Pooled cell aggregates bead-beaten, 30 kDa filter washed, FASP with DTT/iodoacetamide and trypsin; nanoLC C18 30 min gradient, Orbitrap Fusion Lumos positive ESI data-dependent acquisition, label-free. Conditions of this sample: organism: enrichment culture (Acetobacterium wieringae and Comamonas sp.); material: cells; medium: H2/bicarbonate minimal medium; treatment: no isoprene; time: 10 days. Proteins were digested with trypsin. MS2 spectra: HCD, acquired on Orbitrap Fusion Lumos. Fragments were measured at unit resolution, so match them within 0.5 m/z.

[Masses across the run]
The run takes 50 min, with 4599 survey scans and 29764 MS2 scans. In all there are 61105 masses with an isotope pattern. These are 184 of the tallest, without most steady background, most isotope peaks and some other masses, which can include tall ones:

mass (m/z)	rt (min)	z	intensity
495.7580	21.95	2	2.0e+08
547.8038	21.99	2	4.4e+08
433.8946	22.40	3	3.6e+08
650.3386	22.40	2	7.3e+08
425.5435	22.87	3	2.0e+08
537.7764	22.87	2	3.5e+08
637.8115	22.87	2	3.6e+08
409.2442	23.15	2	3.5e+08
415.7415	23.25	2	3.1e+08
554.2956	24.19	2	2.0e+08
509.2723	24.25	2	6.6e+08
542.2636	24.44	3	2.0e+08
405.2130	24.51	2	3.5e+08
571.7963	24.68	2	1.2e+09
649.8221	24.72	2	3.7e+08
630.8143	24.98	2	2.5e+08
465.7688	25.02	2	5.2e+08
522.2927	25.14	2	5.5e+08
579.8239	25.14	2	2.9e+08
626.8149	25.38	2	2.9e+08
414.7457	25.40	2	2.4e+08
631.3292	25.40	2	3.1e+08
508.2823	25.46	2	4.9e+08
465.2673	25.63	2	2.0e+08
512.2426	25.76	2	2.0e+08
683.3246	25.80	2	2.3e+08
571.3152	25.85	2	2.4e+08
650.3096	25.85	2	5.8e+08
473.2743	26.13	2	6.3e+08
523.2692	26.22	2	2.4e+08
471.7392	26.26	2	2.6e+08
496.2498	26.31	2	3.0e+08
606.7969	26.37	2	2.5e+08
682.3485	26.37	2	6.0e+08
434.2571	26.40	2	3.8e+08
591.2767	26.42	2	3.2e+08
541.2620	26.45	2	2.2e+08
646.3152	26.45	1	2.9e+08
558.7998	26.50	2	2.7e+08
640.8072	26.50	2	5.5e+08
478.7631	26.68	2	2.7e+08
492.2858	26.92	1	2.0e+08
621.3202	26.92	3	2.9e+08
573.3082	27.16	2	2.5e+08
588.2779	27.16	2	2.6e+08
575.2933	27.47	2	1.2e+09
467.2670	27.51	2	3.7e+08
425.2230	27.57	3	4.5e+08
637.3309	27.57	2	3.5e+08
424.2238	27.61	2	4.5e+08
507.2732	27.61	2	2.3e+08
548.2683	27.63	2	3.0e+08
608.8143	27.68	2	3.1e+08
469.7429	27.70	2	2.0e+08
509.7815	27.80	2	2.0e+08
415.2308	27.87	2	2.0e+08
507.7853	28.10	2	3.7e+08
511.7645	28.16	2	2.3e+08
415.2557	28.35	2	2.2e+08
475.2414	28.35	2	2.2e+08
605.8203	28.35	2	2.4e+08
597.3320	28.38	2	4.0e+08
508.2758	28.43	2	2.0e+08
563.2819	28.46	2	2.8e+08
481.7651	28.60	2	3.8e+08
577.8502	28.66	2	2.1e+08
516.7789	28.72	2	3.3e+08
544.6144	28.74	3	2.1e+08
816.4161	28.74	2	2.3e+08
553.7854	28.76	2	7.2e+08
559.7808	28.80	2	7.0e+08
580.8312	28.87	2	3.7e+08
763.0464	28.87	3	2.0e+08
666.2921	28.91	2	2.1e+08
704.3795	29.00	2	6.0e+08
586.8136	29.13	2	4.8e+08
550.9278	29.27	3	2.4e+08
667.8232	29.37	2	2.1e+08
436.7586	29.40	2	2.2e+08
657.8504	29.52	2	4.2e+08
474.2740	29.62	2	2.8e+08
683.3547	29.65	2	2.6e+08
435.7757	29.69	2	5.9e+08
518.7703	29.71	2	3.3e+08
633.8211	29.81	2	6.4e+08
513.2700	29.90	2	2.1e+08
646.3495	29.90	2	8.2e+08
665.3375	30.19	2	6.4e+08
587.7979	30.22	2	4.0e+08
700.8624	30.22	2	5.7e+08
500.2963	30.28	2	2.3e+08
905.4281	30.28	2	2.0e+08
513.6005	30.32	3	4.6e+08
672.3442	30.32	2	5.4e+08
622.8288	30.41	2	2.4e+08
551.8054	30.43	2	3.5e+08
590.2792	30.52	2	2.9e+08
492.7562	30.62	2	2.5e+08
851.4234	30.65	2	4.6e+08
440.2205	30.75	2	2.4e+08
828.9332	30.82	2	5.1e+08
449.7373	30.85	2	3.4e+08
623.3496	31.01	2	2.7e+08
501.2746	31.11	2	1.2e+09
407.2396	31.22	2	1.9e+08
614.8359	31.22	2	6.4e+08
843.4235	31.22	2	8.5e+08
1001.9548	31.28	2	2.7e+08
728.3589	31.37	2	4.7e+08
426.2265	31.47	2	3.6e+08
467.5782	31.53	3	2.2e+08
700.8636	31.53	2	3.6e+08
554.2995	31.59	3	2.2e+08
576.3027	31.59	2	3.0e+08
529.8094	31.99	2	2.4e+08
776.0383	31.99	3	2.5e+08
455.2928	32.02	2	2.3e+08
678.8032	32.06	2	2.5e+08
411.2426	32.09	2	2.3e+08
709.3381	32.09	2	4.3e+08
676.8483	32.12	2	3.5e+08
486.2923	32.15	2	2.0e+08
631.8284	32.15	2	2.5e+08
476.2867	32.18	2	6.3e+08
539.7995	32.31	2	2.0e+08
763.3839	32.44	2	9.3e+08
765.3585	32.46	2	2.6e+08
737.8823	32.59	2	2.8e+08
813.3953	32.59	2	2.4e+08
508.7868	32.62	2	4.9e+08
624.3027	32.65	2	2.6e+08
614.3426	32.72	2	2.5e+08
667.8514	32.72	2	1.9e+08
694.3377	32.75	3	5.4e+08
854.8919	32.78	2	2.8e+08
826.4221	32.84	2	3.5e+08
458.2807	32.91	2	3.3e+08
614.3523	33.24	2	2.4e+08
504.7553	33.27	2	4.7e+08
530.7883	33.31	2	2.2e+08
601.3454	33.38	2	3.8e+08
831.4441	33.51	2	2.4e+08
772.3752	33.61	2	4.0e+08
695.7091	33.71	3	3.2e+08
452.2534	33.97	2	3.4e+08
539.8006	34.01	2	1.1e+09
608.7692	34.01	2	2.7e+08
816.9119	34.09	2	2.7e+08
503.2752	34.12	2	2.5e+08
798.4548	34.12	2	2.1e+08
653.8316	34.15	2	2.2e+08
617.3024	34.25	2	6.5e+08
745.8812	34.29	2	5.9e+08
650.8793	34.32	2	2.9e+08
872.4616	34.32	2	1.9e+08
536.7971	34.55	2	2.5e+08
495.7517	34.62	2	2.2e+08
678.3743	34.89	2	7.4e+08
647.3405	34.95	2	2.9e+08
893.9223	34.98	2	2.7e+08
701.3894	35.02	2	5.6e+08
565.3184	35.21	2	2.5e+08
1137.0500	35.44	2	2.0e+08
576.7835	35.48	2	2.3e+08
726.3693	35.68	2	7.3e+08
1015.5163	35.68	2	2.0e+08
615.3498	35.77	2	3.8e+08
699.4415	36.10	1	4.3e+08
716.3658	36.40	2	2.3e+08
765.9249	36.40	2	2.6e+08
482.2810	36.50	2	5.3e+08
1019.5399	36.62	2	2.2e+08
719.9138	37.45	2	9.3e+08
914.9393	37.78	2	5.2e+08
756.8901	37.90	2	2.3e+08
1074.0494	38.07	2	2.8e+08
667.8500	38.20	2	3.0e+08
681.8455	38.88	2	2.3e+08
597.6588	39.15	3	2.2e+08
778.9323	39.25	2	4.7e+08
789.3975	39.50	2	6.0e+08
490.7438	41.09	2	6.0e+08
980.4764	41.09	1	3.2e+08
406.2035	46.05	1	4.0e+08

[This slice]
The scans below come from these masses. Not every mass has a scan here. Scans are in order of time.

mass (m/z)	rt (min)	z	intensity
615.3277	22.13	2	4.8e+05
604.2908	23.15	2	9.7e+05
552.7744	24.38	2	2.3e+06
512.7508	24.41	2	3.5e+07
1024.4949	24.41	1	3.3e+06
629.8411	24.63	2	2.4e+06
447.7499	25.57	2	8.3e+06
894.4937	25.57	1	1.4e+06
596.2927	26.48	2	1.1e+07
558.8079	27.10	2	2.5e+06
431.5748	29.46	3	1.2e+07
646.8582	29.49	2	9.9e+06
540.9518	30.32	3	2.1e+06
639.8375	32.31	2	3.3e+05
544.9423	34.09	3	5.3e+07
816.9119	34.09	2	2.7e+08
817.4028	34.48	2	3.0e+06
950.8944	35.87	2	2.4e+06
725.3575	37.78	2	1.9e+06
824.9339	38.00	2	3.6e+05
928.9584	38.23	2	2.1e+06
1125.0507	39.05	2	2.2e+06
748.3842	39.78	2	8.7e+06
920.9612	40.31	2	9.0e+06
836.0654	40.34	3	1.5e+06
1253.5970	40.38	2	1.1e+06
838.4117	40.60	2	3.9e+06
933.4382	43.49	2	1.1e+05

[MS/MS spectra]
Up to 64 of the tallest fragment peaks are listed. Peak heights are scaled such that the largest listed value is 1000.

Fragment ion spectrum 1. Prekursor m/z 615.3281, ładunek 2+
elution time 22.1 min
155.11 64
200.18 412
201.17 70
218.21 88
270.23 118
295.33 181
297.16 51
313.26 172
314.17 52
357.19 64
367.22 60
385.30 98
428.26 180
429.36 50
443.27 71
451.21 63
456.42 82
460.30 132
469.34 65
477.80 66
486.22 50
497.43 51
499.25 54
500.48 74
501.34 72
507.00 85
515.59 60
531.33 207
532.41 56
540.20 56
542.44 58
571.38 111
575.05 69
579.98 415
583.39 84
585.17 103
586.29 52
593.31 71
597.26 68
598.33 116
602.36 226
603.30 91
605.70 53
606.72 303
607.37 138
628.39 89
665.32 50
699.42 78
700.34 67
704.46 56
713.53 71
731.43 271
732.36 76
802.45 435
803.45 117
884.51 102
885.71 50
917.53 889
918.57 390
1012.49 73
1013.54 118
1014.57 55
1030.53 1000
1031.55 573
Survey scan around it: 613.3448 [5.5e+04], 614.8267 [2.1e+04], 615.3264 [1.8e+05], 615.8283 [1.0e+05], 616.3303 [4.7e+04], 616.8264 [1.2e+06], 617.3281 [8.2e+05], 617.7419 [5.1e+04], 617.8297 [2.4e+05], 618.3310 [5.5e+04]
Proposed peptide: AKLDAEAANQAK (firm, 99%)
Marked peaks:
| m/z | ion |
|---|---|
| 218.21 | y2 |
| 460.30 | y4 |
| 531.33 | y5 |
| 602.36 | y6 |
| 731.43 | y7 |
| 802.45 | y8 |
| 917.53 | y9 |
| 1030.53 | y10 |
| 579.98 | y11++ |
| 200.18 | b2 |
| 313.26 | b3 |
| 428.26 | b4 |
| 499.25 | b5 |
| 628.39 | b6 |
| 699.42 | b7 |
| 884.51 | b9 |
| 443.27 | y4-NH3 |
| 1013.54 | y10-NH3 |
| 295.33 | b3-H2O |
| 507.00 | b10++ or y10-H2O++ |
| 606.72 | precursor-H2O++ |
| 429.36 | b4 isotope |
| 532.41 | y5 isotope |
| 603.30 | y6 isotope |
| 732.36 | y7 isotope |
| 803.45 | y8 isotope |
| 918.57 | y9 isotope |
| 1014.57 | y10-NH3 isotope |
| 1031.55 | y10 isotope |

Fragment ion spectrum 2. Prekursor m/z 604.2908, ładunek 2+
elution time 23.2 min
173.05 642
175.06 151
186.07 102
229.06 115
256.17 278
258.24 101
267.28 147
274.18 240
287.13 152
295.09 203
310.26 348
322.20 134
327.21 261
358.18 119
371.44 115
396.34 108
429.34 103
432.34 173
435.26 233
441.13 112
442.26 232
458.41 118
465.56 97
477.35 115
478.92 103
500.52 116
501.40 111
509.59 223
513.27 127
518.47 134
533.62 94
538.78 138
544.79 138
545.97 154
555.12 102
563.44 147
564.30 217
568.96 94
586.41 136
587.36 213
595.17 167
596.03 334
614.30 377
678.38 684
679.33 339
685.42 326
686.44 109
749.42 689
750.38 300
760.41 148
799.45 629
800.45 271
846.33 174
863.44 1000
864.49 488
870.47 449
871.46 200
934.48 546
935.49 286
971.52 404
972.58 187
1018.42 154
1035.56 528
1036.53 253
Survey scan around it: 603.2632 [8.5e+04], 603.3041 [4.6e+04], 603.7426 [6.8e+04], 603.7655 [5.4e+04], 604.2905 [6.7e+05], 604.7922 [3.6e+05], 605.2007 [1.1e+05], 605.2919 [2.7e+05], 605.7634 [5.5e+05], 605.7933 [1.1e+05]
Proposed peptide: TATANANEIM(+15.99)R (firm, 99%)
Marked peaks:
| m/z | ion |
|---|---|
| 175.06 | y1 |
| 322.20 | y2 |
| 435.26 | y3 |
| 564.30 | y4 |
| 678.38 | y5 |
| 749.42 | y6 |
| 863.44 | y7 |
| 432.34 | y7++ |
| 934.48 | y8 |
| 1035.56 | y9 |
| 518.47 | y9++ |
| 173.05 | b2 |
| 274.18 | b3 |
| 256.17 | b3-H2O |
| 327.21 | b4-H2O |
| 442.26 | b5-NH3 |
| 513.27 | b6-NH3 |
| 679.33 | y5 isotope |
| 750.38 | y6 isotope |
| 864.49 | y7 isotope |
| 935.49 | y8 isotope |
| 1036.53 | y9 isotope |

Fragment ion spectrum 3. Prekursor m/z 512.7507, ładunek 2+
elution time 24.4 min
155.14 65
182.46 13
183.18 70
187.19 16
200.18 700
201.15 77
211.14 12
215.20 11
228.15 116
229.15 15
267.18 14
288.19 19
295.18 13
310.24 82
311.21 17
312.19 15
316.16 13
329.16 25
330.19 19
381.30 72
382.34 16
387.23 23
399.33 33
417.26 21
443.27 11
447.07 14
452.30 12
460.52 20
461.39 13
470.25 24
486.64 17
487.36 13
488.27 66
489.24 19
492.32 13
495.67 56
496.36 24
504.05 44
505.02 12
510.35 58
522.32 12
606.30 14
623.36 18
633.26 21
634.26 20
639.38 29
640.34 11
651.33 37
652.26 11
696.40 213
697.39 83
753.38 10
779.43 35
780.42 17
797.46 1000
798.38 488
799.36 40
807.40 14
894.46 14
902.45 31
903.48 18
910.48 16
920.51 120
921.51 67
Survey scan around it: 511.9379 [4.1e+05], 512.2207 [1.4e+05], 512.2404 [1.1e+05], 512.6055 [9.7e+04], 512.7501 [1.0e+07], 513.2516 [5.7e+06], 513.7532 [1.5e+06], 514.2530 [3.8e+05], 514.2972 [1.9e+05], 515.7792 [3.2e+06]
Proposed peptide: NITGEEAYK (firm, 99%)
Marked peaks:
| m/z | ion |
|---|---|
| 310.24 | y2 |
| 381.30 | y3 |
| 510.35 | y4 |
| 639.38 | y5 |
| 696.40 | y6 |
| 797.46 | y7 |
| 399.33 | y7++ |
| 228.15 | b2 |
| 329.16 | b3 |
| 779.43 | y7-H2O |
| 200.18 | a2 |
| 504.05 | precursor-H2O++ |
| 382.34 | y3 isotope |
| 640.34 | y5 isotope |
| 798.38 | y7 isotope |

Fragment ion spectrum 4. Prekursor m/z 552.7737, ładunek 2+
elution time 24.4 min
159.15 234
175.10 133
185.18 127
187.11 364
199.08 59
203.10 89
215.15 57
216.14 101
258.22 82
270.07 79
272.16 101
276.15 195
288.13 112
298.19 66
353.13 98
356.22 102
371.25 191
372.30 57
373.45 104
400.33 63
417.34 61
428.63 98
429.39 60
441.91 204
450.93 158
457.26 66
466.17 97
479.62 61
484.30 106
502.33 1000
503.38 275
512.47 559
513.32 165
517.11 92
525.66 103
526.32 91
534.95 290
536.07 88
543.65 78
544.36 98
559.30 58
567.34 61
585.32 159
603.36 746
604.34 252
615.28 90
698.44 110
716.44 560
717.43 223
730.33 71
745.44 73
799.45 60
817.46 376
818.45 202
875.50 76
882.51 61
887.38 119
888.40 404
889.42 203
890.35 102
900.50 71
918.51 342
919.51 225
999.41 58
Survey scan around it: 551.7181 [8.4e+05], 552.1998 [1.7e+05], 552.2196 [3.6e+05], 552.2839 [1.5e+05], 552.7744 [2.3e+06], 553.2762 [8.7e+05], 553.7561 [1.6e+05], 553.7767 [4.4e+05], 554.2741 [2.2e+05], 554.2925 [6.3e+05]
Proposed peptide: GETTLTPEEK (good, 95%)
Marked peaks:
| m/z | ion |
|---|---|
| 276.15 | y2 |
| 603.36 | y5 |
| 716.44 | y6 |
| 817.46 | y7 |
| 918.51 | y8 |
| 187.11 | b2 |
| 288.13 | b3 |
| 258.22 | y2-H2O |
| 698.44 | y6-H2O |
| 799.45 | y7-H2O |
| 400.33 | y7-H2O++ |
| 900.50 | y8-H2O |
| 270.07 | b3-H2O |
| 371.25 | b4-H2O |
| 159.15 | a2 |
| 484.30 | b5-H2O or y4-H2O |
| 502.33 | y4 or b5 |
| 585.32 | b6-H2O or y5-H2O |
| 372.30 | b4-H2O isotope |
| 604.34 | y5 isotope |
| 717.43 | y6 isotope |
| 818.45 | y7 isotope |
| 919.51 | y8 isotope |

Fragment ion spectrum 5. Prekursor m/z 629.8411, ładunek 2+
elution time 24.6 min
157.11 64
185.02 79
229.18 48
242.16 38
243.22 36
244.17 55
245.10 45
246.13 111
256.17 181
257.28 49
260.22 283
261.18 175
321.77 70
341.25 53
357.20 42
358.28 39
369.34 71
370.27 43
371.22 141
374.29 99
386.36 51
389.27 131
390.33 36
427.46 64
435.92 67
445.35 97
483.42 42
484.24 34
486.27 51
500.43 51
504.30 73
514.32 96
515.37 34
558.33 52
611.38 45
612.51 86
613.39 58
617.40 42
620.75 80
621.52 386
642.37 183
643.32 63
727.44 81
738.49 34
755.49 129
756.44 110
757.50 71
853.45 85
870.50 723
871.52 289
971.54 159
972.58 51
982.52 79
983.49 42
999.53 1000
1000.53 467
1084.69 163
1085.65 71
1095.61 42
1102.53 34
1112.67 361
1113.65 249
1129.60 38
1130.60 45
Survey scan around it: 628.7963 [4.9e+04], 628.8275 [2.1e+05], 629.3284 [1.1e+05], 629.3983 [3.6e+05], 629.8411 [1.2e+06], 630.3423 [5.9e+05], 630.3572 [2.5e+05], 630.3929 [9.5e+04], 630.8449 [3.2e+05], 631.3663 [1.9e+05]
Proposed peptide: RTQQQLDELK (firm, 99%)
Marked peaks:
| m/z | ion |
|---|---|
| 260.22 | y2 |
| 389.27 | y3 |
| 504.30 | y4 |
| 617.40 | y5 |
| 1102.53 | y9 |
| 386.36 | b3 |
| 514.32 | b4 |
| 642.37 | b5 |
| 755.49 | b6 |
| 870.50 | b7 |
| 999.53 | b8 |
| 1112.67 | b9 |
| 242.16 | y2-H2O |
| 371.22 | y3-H2O |
| 738.49 | b6-NH3 |
| 853.45 | b7-NH3 |
| 982.52 | b8-NH3 |
| 1095.61 | b9-NH3 |
| 971.54 | a8 |
| 727.44 | y6-H2O or a6 |
| 1084.69 | y9-H2O or a9 |
| 390.33 | y3 isotope |
| 515.37 | b4 isotope |
| 643.32 | b5 isotope |
| 871.52 | b7 isotope |
| 1000.53 | b8 isotope |
| 1113.65 | b9 isotope |

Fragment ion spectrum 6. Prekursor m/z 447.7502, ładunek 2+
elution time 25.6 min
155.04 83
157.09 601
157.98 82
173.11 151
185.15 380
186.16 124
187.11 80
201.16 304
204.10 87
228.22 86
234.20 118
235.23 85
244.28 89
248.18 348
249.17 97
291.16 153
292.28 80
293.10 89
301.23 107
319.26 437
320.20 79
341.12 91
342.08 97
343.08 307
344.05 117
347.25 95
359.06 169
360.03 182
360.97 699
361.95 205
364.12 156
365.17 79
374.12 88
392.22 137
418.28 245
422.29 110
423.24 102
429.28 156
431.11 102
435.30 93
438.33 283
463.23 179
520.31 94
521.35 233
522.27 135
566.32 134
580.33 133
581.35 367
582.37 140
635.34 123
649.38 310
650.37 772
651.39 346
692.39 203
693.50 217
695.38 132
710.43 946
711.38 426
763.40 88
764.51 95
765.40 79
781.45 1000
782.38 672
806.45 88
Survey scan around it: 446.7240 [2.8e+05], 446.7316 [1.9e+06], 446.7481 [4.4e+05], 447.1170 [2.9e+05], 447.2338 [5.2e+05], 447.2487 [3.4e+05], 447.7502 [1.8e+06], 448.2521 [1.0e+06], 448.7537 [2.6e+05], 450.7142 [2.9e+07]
Proposed peptide: LAEYVATK (firm, 99%)
Marked peaks:
| m/z | ion |
|---|---|
| 248.18 | y2 |
| 319.26 | y3 |
| 418.28 | y4 |
| 581.35 | y5 |
| 291.16 | y5++ |
| 710.43 | y6 |
| 781.45 | y7 |
| 185.15 | b2 |
| 301.23 | y3-H2O |
| 692.39 | y6-H2O |
| 763.40 | y7-H2O |
| 157.09 | a2 |
| 582.37 | y5 isotope |
| 711.38 | y6 isotope |

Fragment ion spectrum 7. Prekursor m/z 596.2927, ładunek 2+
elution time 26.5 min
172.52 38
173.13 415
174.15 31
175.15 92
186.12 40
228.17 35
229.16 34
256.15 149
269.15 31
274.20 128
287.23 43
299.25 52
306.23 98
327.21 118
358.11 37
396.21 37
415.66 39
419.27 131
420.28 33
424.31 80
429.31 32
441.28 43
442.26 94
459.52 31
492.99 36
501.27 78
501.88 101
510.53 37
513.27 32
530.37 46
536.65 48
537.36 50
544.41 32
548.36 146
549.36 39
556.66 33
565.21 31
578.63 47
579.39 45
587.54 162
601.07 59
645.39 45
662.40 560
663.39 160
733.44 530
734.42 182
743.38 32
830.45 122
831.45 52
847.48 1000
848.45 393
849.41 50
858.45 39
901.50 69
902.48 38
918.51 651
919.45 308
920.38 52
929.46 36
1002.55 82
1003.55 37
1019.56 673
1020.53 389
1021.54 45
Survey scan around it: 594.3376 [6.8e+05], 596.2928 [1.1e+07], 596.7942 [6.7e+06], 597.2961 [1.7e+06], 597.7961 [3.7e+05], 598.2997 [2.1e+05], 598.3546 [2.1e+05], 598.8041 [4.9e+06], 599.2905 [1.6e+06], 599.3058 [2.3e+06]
Compared with scan 2, the neutral mass is about 16.00 Da lighter. The peaks in common include scan 2's b2, b3 and y1. Shifted by that mass: that scan's y2 to 306.23, y3 to 419.27, y4 to 548.36, y5 to 662.40, y6 to 733.44.
Proposed peptide: TATANANEIMR (firm, 99%)
Marked peaks:
| m/z | ion |
|---|---|
| 175.15 | y1 |
| 306.23 | y2 |
| 419.27 | y3 |
| 548.36 | y4 |
| 662.40 | y5 |
| 733.44 | y6 |
| 847.48 | y7 |
| 424.31 | y7++ |
| 918.51 | y8 |
| 1019.56 | y9 |
| 173.13 | b2 |
| 274.20 | b3 |
| 645.39 | y5-NH3 |
| 830.45 | y7-NH3 |
| 901.50 | y8-NH3 |
| 1002.55 | y9-NH3 |
| 256.15 | b3-H2O |
| 327.21 | b4-H2O |
| 441.28 | b5-H2O |
| 442.26 | b5-NH3 |
| 513.27 | b6-NH3 |
| 858.45 | a9 |
| 587.54 | precursor-H2O++ |
| 420.28 | y3 isotope |
| 549.36 | y4 isotope |
| 663.39 | y5 isotope |
| 734.42 | y6 isotope |
| 831.45 | y7-NH3 isotope |
| 848.45 | y7 isotope |
| 902.48 | y8-NH3 isotope |
| 919.45 | y8 isotope |
| 1003.55 | y9-NH3 isotope |
| 1020.53 | y9 isotope |

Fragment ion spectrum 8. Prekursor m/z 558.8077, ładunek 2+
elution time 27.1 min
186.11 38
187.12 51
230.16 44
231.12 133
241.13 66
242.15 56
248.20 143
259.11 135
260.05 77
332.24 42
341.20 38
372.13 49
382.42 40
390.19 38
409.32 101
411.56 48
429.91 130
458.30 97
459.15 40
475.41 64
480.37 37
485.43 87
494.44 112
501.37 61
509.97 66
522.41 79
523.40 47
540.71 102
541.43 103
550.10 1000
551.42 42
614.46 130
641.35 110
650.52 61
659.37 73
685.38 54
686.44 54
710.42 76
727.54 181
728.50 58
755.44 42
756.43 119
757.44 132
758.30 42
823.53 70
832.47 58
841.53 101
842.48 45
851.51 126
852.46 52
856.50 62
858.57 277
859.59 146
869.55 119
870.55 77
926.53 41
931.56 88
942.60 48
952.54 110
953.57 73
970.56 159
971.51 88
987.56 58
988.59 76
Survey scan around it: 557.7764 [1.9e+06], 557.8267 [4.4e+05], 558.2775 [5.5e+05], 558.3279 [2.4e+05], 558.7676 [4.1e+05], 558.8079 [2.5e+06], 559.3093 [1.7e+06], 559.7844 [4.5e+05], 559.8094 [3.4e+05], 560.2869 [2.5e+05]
Proposed peptide: EEMLRPITK (firm, 99%)
Marked peaks:
| m/z | ion |
|---|---|
| 248.20 | y2 |
| 458.30 | y4 |
| 614.46 | y5 |
| 727.54 | y6 |
| 858.57 | y7 |
| 429.91 | y7++ |
| 987.56 | y8 |
| 494.44 | y8++ |
| 259.11 | b2 |
| 390.19 | b3 |
| 659.37 | b5 |
| 756.43 | b6 |
| 869.55 | b7 |
| 970.56 | b8 |
| 710.42 | y6-NH3 |
| 241.13 | b2-H2O |
| 372.13 | b3-H2O |
| 641.35 | b5-H2O |
| 851.51 | b7-H2O |
| 952.54 | b8-H2O |
| 231.12 | a2 |
| 942.60 | a8 |
| 841.53 | y7-NH3 or a7 |
| 550.10 | precursor-H2O++ |
| 459.15 | y4 isotope |
| 859.59 | y7 isotope |
| 870.55 | b7 isotope |
| 971.51 | b8 isotope |

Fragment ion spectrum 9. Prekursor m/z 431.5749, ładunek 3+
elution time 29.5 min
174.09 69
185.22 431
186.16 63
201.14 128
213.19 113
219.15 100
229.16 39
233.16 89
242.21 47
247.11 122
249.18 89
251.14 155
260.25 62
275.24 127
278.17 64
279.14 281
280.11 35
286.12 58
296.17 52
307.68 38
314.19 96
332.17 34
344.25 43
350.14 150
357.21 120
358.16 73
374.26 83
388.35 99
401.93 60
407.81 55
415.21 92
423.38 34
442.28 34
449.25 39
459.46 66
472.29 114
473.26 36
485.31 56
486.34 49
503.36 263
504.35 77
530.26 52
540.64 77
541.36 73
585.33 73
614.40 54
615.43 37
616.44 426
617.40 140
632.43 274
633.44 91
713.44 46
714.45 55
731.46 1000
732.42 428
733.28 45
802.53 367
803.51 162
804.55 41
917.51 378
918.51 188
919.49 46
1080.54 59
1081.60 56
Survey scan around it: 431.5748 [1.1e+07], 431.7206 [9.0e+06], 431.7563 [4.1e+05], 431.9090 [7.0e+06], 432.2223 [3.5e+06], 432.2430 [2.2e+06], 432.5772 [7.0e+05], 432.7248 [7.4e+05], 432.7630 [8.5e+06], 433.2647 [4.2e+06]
Proposed peptide: VIYDAVEDIKK (firm, 99%)
Marked peaks:
| m/z | ion |
|---|---|
| 275.24 | y2 |
| 388.35 | y3 |
| 503.36 | y4 |
| 632.43 | y5 |
| 731.46 | y6 |
| 802.53 | y7 |
| 401.93 | y7++ |
| 917.51 | y8 |
| 459.46 | y8++ |
| 1080.54 | y9 |
| 213.19 | b2 |
| 485.31 | y4-H2O |
| 614.40 | y5-H2O |
| 713.44 | y6-H2O |
| 714.45 | y6-NH3 |
| 357.21 | y6-H2O++ |
| 185.22 | a2 |
| 504.35 | y4 isotope |
| 633.44 | y5 isotope |
| 732.42 | y6 isotope |
| 803.51 | y7 isotope |
| 918.51 | y8 isotope |

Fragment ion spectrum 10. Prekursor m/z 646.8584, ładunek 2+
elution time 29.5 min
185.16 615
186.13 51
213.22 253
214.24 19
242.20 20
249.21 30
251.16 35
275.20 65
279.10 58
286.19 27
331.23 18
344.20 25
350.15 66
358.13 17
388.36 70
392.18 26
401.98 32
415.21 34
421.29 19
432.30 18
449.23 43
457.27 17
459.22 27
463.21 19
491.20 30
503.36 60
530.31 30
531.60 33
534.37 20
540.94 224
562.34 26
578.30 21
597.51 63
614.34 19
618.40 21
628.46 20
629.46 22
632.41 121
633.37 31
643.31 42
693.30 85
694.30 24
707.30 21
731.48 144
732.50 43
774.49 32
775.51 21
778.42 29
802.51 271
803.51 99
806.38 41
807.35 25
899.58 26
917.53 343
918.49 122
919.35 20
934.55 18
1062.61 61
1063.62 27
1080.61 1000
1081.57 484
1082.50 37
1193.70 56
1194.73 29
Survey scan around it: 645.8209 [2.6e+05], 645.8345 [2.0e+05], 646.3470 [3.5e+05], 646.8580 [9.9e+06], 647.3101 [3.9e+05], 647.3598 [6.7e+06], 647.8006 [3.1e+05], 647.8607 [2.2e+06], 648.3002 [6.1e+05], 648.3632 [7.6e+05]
The same neutral mass as scan 9, at another charge and at about the same time. The peaks in common include that scan's y2, y3, y4, y5, y6, y7, y8 and y9.
Proposed peptide: VIYDAVEDIKK (firm, 99%)
Marked peaks:
| m/z | ion |
|---|---|
| 275.20 | y2 |
| 388.36 | y3 |
| 503.36 | y4 |
| 632.41 | y5 |
| 731.48 | y6 |
| 802.51 | y7 |
| 917.53 | y8 |
| 1080.61 | y9 |
| 540.94 | y9++ |
| 1193.70 | y10 |
| 597.51 | y10++ |
| 213.22 | b2 |
| 491.20 | b4 |
| 562.34 | b5 |
| 899.58 | y8-H2O |
| 1062.61 | y9-H2O |
| 643.31 | b6-H2O |
| 185.16 | a2 |
| 534.37 | a5 |
| 732.50 | y6 isotope |
| 803.51 | y7 isotope |
| 918.49 | y8 isotope |
| 1081.57 | y9 isotope |
| 1194.73 | y10 isotope |

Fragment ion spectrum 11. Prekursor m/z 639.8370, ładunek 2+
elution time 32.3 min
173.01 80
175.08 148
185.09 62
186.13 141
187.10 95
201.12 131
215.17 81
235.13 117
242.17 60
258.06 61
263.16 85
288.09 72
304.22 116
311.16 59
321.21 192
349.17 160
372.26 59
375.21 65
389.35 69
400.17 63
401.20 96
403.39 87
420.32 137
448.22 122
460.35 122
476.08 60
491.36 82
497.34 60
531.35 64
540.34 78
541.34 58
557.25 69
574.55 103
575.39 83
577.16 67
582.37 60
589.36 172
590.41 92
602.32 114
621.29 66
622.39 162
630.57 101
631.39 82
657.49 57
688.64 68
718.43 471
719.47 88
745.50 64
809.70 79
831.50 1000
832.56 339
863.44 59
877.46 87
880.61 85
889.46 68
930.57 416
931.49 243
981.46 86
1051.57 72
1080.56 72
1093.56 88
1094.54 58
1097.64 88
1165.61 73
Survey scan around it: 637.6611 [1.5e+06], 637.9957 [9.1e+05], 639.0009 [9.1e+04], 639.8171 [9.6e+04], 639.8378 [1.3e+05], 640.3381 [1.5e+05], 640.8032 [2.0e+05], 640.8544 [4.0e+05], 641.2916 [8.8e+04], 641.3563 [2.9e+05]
Proposed peptide: GGAYVIEEATIR (firm, 99%)
Marked peaks:
| m/z | ion |
|---|---|
| 175.08 | y1 |
| 288.09 | y2 |
| 389.35 | y3 |
| 460.35 | y4 |
| 589.36 | y5 |
| 718.43 | y6 |
| 831.50 | y7 |
| 930.57 | y8 |
| 1093.56 | y9 |
| 186.13 | b3 |
| 349.17 | b4 |
| 448.22 | b5 |
| 372.26 | y3-NH3 |
| 602.32 | y11-H2O++ |
| 321.21 | a4 |
| 420.32 | a5 |
| 719.47 | y6 isotope |
| 832.56 | y7 isotope |
| 931.49 | y8 isotope |
| 1094.54 | y9 isotope |

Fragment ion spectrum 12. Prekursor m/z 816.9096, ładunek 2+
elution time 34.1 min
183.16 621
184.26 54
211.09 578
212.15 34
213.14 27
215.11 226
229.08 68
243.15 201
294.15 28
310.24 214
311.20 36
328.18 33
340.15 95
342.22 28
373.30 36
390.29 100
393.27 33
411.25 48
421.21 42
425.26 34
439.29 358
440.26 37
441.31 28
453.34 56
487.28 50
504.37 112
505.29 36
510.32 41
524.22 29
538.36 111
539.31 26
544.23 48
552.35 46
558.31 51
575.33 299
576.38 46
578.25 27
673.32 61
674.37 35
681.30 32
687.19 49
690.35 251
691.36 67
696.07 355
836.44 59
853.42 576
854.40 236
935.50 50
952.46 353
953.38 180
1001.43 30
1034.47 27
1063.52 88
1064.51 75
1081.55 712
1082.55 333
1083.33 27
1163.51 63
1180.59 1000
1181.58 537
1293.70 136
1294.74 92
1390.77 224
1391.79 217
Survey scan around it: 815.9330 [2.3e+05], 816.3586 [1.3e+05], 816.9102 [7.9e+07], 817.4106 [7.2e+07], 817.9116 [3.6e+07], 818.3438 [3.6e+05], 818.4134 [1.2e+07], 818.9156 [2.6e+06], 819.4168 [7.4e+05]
Proposed peptide: LEPIVEVYDANNEK (firm, 99%)
Marked peaks:
| m/z | ion |
|---|---|
| 390.29 | y3 |
| 504.37 | y4 |
| 575.33 | y5 |
| 690.35 | y6 |
| 853.42 | y7 |
| 952.46 | y8 |
| 1081.55 | y9 |
| 1180.59 | y10 |
| 1293.70 | y11 |
| 1390.77 | y12 |
| 696.07 | y12++ |
| 243.15 | b2 |
| 340.15 | b3 |
| 453.34 | b4 |
| 552.35 | b5 |
| 681.30 | b6 |
| 373.30 | y3-NH3 |
| 487.28 | y4-NH3 |
| 558.31 | y5-NH3 |
| 673.32 | y6-NH3 |
| 836.44 | y7-NH3 |
| 935.50 | y8-NH3 |
| 1063.52 | y9-H2O |
| 1163.51 | y10-NH3 |
| 215.11 | a2 |
| 425.26 | a4 |
| 505.29 | y4 isotope |
| 576.38 | y5 isotope |
| 674.37 | y6-NH3 isotope |
| 691.36 | y6 isotope |
| 854.40 | y7 isotope |
| 953.38 | y8 isotope |
| 1082.55 | y9 isotope |
| 1181.58 | y10 isotope |
| 1294.74 | y11 isotope |
| 1391.79 | y12 isotope |

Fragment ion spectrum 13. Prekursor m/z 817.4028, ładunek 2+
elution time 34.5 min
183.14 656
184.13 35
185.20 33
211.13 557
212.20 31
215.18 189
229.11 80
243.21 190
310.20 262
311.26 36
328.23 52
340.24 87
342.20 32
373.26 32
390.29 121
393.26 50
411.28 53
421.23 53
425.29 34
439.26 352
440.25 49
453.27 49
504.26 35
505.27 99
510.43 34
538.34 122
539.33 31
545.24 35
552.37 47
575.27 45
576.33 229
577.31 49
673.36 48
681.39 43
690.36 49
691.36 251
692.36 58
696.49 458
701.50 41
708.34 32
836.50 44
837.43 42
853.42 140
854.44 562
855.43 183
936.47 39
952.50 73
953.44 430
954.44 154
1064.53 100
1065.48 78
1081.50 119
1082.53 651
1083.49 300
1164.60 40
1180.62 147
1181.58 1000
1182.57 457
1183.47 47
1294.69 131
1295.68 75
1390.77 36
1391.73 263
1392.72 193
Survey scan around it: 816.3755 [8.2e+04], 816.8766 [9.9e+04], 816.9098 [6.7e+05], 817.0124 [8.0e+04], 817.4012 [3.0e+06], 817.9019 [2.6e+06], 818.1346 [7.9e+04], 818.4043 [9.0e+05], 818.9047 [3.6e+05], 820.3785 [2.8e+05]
Against scan 12, this peptide measures about 0.99 Da heavier. Recurring here: that scan's b2, b3, b4, b5, b6, y3 and y12++.
Proposed peptide: LEPIVEVYDAN(+0.98)NEK (good, 95%)
Marked peaks:
| m/z | ion |
|---|---|
| 390.29 | y3 |
| 505.27 | y4 |
| 576.33 | y5 |
| 691.36 | y6 |
| 854.44 | y7 |
| 953.44 | y8 |
| 1082.53 | y9 |
| 1181.58 | y10 |
| 1294.69 | y11 |
| 1391.73 | y12 |
| 696.49 | y12++ |
| 243.21 | b2 |
| 340.24 | b3 |
| 453.27 | b4 |
| 552.37 | b5 |
| 681.39 | b6 |
| 373.26 | y3-NH3 |
| 673.36 | y6-H2O |
| 836.50 | y7-H2O |
| 936.47 | y8-NH3 |
| 1064.53 | y9-H2O |
| 1164.60 | y10-NH3 |
| 215.18 | a2 |
| 425.29 | a4 |
| 577.31 | y5 isotope |
| 692.36 | y6 isotope |
| 855.43 | y7 isotope |
| 954.44 | y8 isotope |
| 1083.49 | y9 isotope |
| 1182.57 | y10 isotope |
| 1295.68 | y11 isotope |
| 1392.72 | y12 isotope |

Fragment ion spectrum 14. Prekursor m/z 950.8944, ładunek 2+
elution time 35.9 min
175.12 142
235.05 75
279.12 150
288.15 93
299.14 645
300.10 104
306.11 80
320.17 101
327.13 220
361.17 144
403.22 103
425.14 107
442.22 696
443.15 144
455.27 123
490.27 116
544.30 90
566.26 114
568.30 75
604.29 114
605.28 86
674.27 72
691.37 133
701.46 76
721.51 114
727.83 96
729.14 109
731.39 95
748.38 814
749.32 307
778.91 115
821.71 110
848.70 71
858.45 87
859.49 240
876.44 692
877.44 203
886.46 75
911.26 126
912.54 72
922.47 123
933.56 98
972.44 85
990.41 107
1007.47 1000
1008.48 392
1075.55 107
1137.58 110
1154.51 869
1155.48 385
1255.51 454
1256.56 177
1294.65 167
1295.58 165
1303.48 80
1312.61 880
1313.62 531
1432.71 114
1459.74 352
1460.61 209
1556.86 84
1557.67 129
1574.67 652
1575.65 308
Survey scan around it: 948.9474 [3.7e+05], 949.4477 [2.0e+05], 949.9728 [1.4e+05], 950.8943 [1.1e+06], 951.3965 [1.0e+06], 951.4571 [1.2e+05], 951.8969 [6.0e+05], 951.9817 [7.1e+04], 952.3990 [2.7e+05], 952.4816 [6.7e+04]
Proposed peptide: YYDFGTFMQGSNEGER (firm, 99%)
Marked peaks:
| m/z | ion |
|---|---|
| 175.12 | y1 |
| 361.17 | y3 |
| 490.27 | y4 |
| 604.29 | y5 |
| 691.37 | y6 |
| 748.38 | y7 |
| 876.44 | y8 |
| 1007.47 | y9 |
| 1154.51 | y10 |
| 1255.51 | y11 |
| 1312.61 | y12 |
| 1459.74 | y13 |
| 1574.67 | y14 |
| 327.13 | b2 |
| 442.22 | b3 |
| 674.27 | y6-NH3 |
| 731.39 | y7-NH3 |
| 858.45 | y8-H2O |
| 859.49 | y8-NH3 |
| 990.41 | y9-NH3 |
| 1137.58 | y10-NH3 |
| 1294.65 | y12-H2O |
| 721.51 | y13-H2O++ |
| 1557.67 | y14-NH3 |
| 778.91 | y14-H2O++ |
| 425.14 | b3-NH3 |
| 299.14 | a2 |
| 443.15 | b3 isotope |
| 749.32 | y7 isotope |
| 877.44 | y8 isotope |
| 1008.48 | y9 isotope |
| 1155.48 | y10 isotope |
| 1256.56 | y11 isotope |
| 1313.62 | y12 isotope |
| 1460.61 | y13 isotope |
| 1575.65 | y14 isotope |

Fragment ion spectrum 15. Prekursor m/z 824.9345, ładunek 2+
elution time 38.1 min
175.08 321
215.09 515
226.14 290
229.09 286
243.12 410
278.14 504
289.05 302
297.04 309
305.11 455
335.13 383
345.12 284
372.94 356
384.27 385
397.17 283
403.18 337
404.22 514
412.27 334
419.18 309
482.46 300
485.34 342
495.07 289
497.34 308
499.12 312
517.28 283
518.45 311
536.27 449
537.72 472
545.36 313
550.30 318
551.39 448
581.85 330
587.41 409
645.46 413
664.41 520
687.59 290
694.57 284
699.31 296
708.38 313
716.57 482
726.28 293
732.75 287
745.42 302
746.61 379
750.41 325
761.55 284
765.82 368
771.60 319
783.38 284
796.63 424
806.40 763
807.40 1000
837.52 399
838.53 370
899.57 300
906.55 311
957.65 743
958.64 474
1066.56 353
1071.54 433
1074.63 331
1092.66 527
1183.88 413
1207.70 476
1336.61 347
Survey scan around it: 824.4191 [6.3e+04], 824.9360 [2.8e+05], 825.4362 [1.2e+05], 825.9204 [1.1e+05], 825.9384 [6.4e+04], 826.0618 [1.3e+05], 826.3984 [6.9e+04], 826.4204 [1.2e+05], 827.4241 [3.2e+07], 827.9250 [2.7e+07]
Proposed peptide: NYGMLIGEPTAELIK (fair, 75%)
Marked peaks:
| m/z | ion |
|---|---|
| 771.60 | y7 |
| 957.65 | y9 |
| 1183.88 | y11 |
| 278.14 | b2 |
| 335.13 | b3 |
| 958.64 | y9 isotope |

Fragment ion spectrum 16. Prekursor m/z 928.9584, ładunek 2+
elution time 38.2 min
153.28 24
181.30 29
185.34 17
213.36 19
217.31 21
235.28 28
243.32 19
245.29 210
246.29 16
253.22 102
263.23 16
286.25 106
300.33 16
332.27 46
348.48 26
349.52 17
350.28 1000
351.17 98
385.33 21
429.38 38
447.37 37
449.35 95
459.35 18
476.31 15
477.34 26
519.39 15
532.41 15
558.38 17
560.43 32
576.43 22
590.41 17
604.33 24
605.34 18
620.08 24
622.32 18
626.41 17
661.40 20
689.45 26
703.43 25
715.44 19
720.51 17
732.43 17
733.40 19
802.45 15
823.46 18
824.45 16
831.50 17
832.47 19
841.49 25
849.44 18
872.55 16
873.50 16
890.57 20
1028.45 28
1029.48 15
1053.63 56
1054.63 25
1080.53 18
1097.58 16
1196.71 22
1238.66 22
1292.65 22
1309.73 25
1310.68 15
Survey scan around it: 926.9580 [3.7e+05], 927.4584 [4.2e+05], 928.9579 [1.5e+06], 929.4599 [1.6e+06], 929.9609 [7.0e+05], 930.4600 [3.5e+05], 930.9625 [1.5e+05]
Proposed peptide: VISFIESNYQGAVVPM(+15.99)S (firm, 99%)
Marked peaks:
| m/z | ion |
|---|---|
| 253.22 | y2 |
| 350.28 | y3 |
| 449.35 | y4 |
| 447.37 | b4 |
| 560.43 | b5 |
| 689.45 | b6 |
| 890.57 | b8 |
| 1053.63 | b9 |
| 1238.66 | b11 |
| 1309.73 | b12 |
| 235.28 | y2-H2O |
| 332.27 | y3-H2O |
| 429.38 | b4-H2O |
| 1292.65 | b12-NH3 |
| 351.17 | y3 isotope |
| 1054.63 | b9 isotope |
| 1310.68 | b12 isotope |

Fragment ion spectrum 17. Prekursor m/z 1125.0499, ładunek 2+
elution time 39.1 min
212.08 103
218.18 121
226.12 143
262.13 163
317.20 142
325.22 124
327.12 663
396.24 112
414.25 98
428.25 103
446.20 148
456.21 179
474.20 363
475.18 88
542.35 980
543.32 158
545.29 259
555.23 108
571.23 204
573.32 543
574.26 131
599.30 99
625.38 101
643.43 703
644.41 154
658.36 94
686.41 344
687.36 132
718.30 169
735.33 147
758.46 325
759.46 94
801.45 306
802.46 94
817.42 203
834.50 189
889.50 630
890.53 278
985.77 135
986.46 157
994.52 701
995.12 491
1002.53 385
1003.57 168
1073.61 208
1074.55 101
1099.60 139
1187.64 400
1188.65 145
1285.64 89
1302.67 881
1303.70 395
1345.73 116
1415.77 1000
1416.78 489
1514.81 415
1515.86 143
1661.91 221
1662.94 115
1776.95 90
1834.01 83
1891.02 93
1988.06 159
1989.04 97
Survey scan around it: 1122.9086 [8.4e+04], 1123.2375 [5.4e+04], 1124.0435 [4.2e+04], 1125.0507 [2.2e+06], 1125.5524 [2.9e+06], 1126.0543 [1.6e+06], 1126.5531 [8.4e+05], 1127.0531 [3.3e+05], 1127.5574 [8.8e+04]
Proposed peptide: FNPGGDFVIDNAIMDTPQVAK (firm, 99%)
Marked peaks:
| m/z | ion |
|---|---|
| 218.18 | y2 |
| 317.20 | y3 |
| 542.35 | y5 |
| 643.43 | y6 |
| 758.46 | y7 |
| 889.50 | y8 |
| 1002.53 | y9 |
| 1073.61 | y10 |
| 1187.64 | y11 |
| 1302.67 | y12 |
| 1415.77 | y13 |
| 1514.81 | y14 |
| 1661.91 | y15 |
| 1776.95 | y16 |
| 1834.01 | y17 |
| 1891.02 | y18 |
| 1988.06 | y19 |
| 994.52 | y19++ |
| 262.13 | b2 |
| 735.33 | b7 |
| 834.50 | b8 |
| 428.25 | y4-NH3 |
| 625.38 | y6-H2O |
| 1285.64 | y12-NH3 |
| 985.77 | y19-H2O++ |
| 456.21 | b5-NH3 |
| 571.23 | b6-NH3 |
| 718.30 | b7-NH3 |
| 817.42 | b8-NH3 |
| 543.32 | y5 isotope |
| 644.41 | y6 isotope |
| 759.46 | y7 isotope |
| 890.53 | y8 isotope |
| 1003.57 | y9 isotope |
| 1074.55 | y10 isotope |
| 1188.65 | y11 isotope |
| 1303.70 | y12 isotope |
| 1416.78 | y13 isotope |
| 1515.86 | y14 isotope |
| 1662.94 | y15 isotope |
| 1989.04 | y19 isotope |

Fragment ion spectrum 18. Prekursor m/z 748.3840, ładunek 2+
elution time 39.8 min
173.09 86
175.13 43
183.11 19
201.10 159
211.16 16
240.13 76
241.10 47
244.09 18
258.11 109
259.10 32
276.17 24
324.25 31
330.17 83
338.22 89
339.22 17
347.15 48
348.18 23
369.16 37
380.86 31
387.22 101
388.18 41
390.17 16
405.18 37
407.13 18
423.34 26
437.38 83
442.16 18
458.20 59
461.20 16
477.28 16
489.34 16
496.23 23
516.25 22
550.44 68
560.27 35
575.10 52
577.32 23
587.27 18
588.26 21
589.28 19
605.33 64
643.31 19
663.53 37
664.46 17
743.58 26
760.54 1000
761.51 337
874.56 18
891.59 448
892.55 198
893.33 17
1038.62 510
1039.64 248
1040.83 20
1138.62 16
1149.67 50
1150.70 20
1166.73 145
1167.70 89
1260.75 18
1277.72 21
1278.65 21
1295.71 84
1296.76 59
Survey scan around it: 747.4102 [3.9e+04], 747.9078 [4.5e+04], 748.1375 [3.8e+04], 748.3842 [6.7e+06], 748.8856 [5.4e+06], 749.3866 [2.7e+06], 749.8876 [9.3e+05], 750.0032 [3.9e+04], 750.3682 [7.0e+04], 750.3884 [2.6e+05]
Proposed peptide: AEEQFMPLLVYR (firm, 99%)
Marked peaks:
| m/z | ion |
|---|---|
| 175.13 | y1 |
| 338.22 | y2 |
| 437.38 | y3 |
| 550.44 | y4 |
| 663.53 | y5 |
| 760.54 | y6 |
| 380.86 | y6++ |
| 891.59 | y7 |
| 1038.62 | y8 |
| 1166.73 | y9 |
| 1295.71 | y10 |
| 201.10 | b2 |
| 330.17 | b3 |
| 458.20 | b4 |
| 605.33 | b5 |
| 743.58 | y6-NH3 |
| 1149.67 | y9-NH3 |
| 1277.72 | y10-H2O |
| 1278.65 | y10-NH3 |
| 183.11 | b2-H2O |
| 587.27 | b5-H2O |
| 588.26 | b5-NH3 |
| 173.09 | a2 |
| 577.32 | a5 |
| 664.46 | y5 isotope |
| 761.51 | y6 isotope |
| 892.55 | y7 isotope |
| 1039.64 | y8 isotope |
| 1150.70 | y9-NH3 isotope |
| 1167.70 | y9 isotope |
| 1296.76 | y10 isotope |

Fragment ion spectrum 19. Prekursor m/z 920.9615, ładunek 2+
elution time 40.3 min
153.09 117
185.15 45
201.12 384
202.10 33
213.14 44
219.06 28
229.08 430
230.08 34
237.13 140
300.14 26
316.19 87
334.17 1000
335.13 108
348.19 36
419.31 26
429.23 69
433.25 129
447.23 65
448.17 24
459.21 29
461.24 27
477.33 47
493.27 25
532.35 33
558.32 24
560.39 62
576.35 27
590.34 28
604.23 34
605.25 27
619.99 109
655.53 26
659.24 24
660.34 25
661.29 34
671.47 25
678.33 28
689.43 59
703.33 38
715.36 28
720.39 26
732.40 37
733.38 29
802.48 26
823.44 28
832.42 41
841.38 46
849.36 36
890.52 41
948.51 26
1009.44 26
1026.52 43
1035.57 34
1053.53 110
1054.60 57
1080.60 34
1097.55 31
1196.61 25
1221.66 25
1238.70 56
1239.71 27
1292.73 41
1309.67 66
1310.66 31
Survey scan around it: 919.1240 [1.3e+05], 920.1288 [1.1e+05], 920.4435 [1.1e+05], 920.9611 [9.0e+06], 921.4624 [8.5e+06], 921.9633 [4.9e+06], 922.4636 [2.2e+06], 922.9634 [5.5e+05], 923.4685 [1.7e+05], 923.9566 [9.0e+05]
Against scan 16, this peptide measures about 15.99 Da lighter. Recurring here: that scan's b4, b5, b6, b8, b9, b11 and b12. Shifted by that mass: scan 16's y2 to 237.13, y3 to 334.17, y4 to 433.25.
Proposed peptide: VISFIESNYQGAVVPMS (firm, 99%)
Marked peaks:
| m/z | ion |
|---|---|
| 237.13 | y2 |
| 334.17 | y3 |
| 433.25 | y4 |
| 660.34 | y7 |
| 213.14 | b2 |
| 300.14 | b3 |
| 447.23 | b4 |
| 560.39 | b5 |
| 689.43 | b6 |
| 890.52 | b8 |
| 1053.53 | b9 |
| 1238.70 | b11 |
| 1309.67 | b12 |
| 219.06 | y2-H2O |
| 316.19 | y3-H2O |
| 429.23 | b4-H2O |
| 671.47 | b6-H2O |
| 1035.57 | b9-H2O |
| 1221.66 | b11-NH3 |
| 1292.73 | b12-NH3 |
| 185.15 | a2 |
| 419.31 | a4 |
| 448.17 | b4 isotope |
| 1054.60 | b9 isotope |
| 1239.71 | b11 isotope |
| 1310.66 | b12 isotope |

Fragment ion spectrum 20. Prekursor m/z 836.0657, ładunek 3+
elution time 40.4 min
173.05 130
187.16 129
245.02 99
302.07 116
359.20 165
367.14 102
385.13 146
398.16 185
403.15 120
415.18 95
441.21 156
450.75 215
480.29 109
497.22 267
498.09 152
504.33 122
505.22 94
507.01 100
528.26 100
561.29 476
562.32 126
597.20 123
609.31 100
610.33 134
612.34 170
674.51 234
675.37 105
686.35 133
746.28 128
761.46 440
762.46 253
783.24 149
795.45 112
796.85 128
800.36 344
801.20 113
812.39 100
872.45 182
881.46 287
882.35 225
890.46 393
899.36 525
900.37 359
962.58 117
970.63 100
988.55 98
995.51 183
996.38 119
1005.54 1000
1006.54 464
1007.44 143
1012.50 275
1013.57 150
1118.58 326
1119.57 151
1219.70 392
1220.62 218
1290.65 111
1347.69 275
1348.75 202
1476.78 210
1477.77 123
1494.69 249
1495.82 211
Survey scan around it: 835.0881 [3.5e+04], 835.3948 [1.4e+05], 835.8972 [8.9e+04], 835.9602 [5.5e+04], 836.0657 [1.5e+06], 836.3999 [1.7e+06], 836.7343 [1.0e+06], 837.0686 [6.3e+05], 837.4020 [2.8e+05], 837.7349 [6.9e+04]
Proposed peptide: EASDPDANVIFGATIDESLGDEIK (firm, 99%)
Marked peaks:
| m/z | ion |
|---|---|
| 504.33 | y4 |
| 561.29 | y5 |
| 761.46 | y7 |
| 890.46 | y8 |
| 1005.54 | y9 |
| 1118.58 | y10 |
| 1219.70 | y11 |
| 610.33 | y11++ |
| 1290.65 | y12 |
| 1347.69 | y13 |
| 1494.69 | y14 |
| 403.15 | b4 |
| 686.35 | b7 |
| 800.36 | b8 |
| 899.36 | b9 |
| 1012.50 | b10 |
| 872.45 | y8-H2O |
| 1476.78 | y14-H2O |
| 795.45 | y15-H2O++ |
| 385.13 | b4-H2O |
| 597.20 | b6-H2O |
| 783.24 | b8-NH3 |
| 881.46 | b9-H2O |
| 173.05 | a2 |
| 674.51 | y13++ or y6 |
| 562.32 | y5 isotope |
| 762.46 | y7 isotope |
| 801.20 | b8 isotope |
| 900.37 | b9 isotope |
| 1006.54 | y9 isotope |
| 1013.57 | b10 isotope |
| 1119.57 | y10 isotope |
| 1220.62 | y11 isotope |
| 1348.75 | y13 isotope |
| 1477.77 | y14-H2O isotope |
| 1495.82 | y14 isotope |

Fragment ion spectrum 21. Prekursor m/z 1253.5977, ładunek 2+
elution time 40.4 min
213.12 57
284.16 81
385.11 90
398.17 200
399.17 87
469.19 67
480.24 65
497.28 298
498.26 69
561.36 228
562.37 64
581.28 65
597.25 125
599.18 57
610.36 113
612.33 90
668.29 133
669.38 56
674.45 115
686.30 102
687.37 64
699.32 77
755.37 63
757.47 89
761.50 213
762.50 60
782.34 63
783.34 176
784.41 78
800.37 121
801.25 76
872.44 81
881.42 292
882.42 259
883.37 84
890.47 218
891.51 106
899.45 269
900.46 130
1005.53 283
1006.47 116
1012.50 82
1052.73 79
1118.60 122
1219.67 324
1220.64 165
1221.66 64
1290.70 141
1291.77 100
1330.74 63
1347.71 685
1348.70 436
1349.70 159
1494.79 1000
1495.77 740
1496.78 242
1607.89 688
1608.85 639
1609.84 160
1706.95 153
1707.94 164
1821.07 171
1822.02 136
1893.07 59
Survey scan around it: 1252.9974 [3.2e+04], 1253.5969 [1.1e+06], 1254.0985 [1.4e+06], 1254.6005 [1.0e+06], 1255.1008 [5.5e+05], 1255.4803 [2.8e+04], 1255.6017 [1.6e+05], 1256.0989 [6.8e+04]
The same neutral mass as scan 20, at another charge and at about the same time. The peaks in common include scan 20's y7, y8, y9, y10, y11, y12, y13 and y14.
Proposed peptide: EASDPDANVIFGATIDESLGDEIK (firm, 99%)
Marked peaks:
| m/z | ion |
|---|---|
| 561.36 | y5 |
| 674.45 | y6 |
| 761.50 | y7 |
| 890.47 | y8 |
| 1005.53 | y9 |
| 1118.60 | y10 |
| 1219.67 | y11 |
| 1290.70 | y12 |
| 1347.71 | y13 |
| 1494.79 | y14 |
| 1607.89 | y15 |
| 1706.95 | y16 |
| 1821.07 | y17 |
| 1052.73 | y20++ |
| 686.30 | b7 |
| 800.37 | b8 |
| 899.45 | b9 |
| 1012.50 | b10 |
| 872.44 | y8-H2O |
| 1330.74 | y13-NH3 |
| 385.11 | b4-H2O |
| 597.25 | b6-H2O |
| 668.29 | b7-H2O |
| 782.34 | b8-H2O |
| 783.34 | b8-NH3 |
| 881.42 | b9-H2O |
| 562.37 | y5 isotope |
| 669.38 | b7-H2O isotope |
| 762.50 | y7 isotope |
| 784.41 | b8-NH3 isotope |
| 801.25 | b8 isotope |
| 891.51 | y8 isotope |
| 900.46 | b9 isotope |
| 1006.47 | y9 isotope |
| 1220.64 | y11 isotope |
| 1291.77 | y12 isotope |
| 1348.70 | y13 isotope |
| 1495.77 | y14 isotope |
| 1608.85 | y15 isotope |
| 1707.94 | y16 isotope |
| 1822.02 | y17 isotope |

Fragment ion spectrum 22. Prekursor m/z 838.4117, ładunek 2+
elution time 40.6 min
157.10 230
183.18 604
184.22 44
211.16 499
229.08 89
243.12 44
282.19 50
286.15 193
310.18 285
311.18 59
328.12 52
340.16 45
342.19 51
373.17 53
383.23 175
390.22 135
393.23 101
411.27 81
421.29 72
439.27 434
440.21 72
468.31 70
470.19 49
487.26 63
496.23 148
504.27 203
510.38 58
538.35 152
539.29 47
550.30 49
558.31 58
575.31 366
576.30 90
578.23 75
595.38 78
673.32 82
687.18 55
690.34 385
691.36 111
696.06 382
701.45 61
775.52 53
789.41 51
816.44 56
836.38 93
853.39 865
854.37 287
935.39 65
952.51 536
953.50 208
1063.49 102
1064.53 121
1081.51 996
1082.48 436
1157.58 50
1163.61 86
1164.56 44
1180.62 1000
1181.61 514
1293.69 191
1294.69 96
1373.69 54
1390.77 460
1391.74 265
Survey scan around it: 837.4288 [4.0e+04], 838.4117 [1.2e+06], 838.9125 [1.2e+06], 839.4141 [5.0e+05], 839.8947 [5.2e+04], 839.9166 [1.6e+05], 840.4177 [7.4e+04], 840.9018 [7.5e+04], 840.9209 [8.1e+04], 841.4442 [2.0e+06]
Compared with scan 12, this peptide measures about 43.00 Da heavier. The peaks in common include scan 12's y6, y7, y8, y9, y10, y11, y12 and y12++. Moved by the same mass: scan 12's b2 to 286.15, b3 to 383.23, b4 to 496.23, b5 to 595.38.
Proposed peptide: (+43.01)-LEPIVEVYDANNEK (good, 85%)
Marked peaks:
| m/z | ion |
|---|---|
| 390.22 | y3 |
| 504.27 | y4 |
| 575.31 | y5 |
| 690.34 | y6 |
| 853.39 | y7 |
| 952.51 | y8 |
| 1081.51 | y9 |
| 1180.62 | y10 |
| 1293.69 | y11 |
| 1390.77 | y12 |
| 696.06 | y12++ |
| 157.10 | b1 |
| 286.15 | b2 |
| 383.23 | b3 |
| 496.23 | b4 |
| 595.38 | b5 |
| 373.17 | y3-NH3 |
| 487.26 | y4-NH3 |
| 558.31 | y5-NH3 |
| 673.32 | y6-NH3 |
| 836.38 | y7-NH3 |
| 935.39 | y8-NH3 |
| 1063.49 | y9-H2O |
| 1064.53 | y9-NH3 |
| 1163.61 | y10-NH3 |
| 1373.69 | y12-NH3 |
| 468.31 | a4 |
| 576.30 | y5 isotope |
| 691.36 | y6 isotope |
| 854.37 | y7 isotope |
| 953.50 | y8 isotope |
| 1082.48 | y9 isotope |
| 1164.56 | y10-NH3 isotope |
| 1181.61 | y10 isotope |
| 1294.69 | y11 isotope |
| 1391.74 | y12 isotope |

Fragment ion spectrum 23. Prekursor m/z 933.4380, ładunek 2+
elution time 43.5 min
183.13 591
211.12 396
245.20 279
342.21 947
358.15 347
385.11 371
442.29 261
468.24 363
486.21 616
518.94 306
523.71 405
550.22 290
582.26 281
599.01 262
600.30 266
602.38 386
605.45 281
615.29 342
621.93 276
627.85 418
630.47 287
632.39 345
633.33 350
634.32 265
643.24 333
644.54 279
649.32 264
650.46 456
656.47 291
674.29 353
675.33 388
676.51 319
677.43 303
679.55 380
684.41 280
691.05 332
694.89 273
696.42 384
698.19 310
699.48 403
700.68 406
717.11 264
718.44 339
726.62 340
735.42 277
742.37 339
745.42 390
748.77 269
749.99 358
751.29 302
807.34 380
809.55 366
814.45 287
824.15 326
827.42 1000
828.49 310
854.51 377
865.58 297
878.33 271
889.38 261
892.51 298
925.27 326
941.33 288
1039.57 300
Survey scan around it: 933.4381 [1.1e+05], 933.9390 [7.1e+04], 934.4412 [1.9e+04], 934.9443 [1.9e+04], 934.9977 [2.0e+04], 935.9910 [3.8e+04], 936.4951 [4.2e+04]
Proposed peptide: ELLDEYEFPGDDTPII (good, 85%)
Marked peaks:
| m/z | ion |
|---|---|
| 245.20 | y2 |
| 342.21 | y3 |
| 827.42 | y8 |
| 600.30 | b5 |
| 892.51 | b7 |
| 1039.57 | b8 |
| 582.26 | b5-H2O |
| 745.42 | b6-H2O |
| 735.42 | a6 |
| 828.49 | y8 isotope |

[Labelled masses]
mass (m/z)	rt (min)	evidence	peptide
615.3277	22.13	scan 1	AKLDAEAANQAK
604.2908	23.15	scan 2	TATANANEIM(+15.99)R
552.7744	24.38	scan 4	GETTLTPEEK
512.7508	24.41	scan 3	NITGEEAYK
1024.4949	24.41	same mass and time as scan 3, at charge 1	NITGEEAYK
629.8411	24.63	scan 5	RTQQQLDELK
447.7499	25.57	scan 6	LAEYVATK
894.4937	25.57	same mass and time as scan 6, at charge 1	LAEYVATK
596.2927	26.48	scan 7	TATANANEIMR
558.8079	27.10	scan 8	EEMLRPITK
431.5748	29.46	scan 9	VIYDAVEDIKK
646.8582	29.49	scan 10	VIYDAVEDIKK
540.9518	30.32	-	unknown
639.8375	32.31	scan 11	GGAYVIEEATIR
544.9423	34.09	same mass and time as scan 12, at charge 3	LEPIVEVYDANNEK
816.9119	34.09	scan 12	LEPIVEVYDANNEK
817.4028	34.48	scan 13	LEPIVEVYDAN(+0.98)NEK
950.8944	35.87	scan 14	YYDFGTFMQGSNEGER
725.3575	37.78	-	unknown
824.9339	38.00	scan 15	NYGMLIGEPTAELIK (uncertain)
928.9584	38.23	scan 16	VISFIESNYQGAVVPM(+15.99)S
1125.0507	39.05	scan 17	FNPGGDFVIDNAIMDTPQVAK
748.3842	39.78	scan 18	AEEQFMPLLVYR
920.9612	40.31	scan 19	VISFIESNYQGAVVPMS
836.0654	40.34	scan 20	EASDPDANVIFGATIDESLGDEIK
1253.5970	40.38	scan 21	EASDPDANVIFGATIDESLGDEIK
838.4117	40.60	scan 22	(+43.01)-LEPIVEVYDANNEK
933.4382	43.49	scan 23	ELLDEYEFPGDDTPII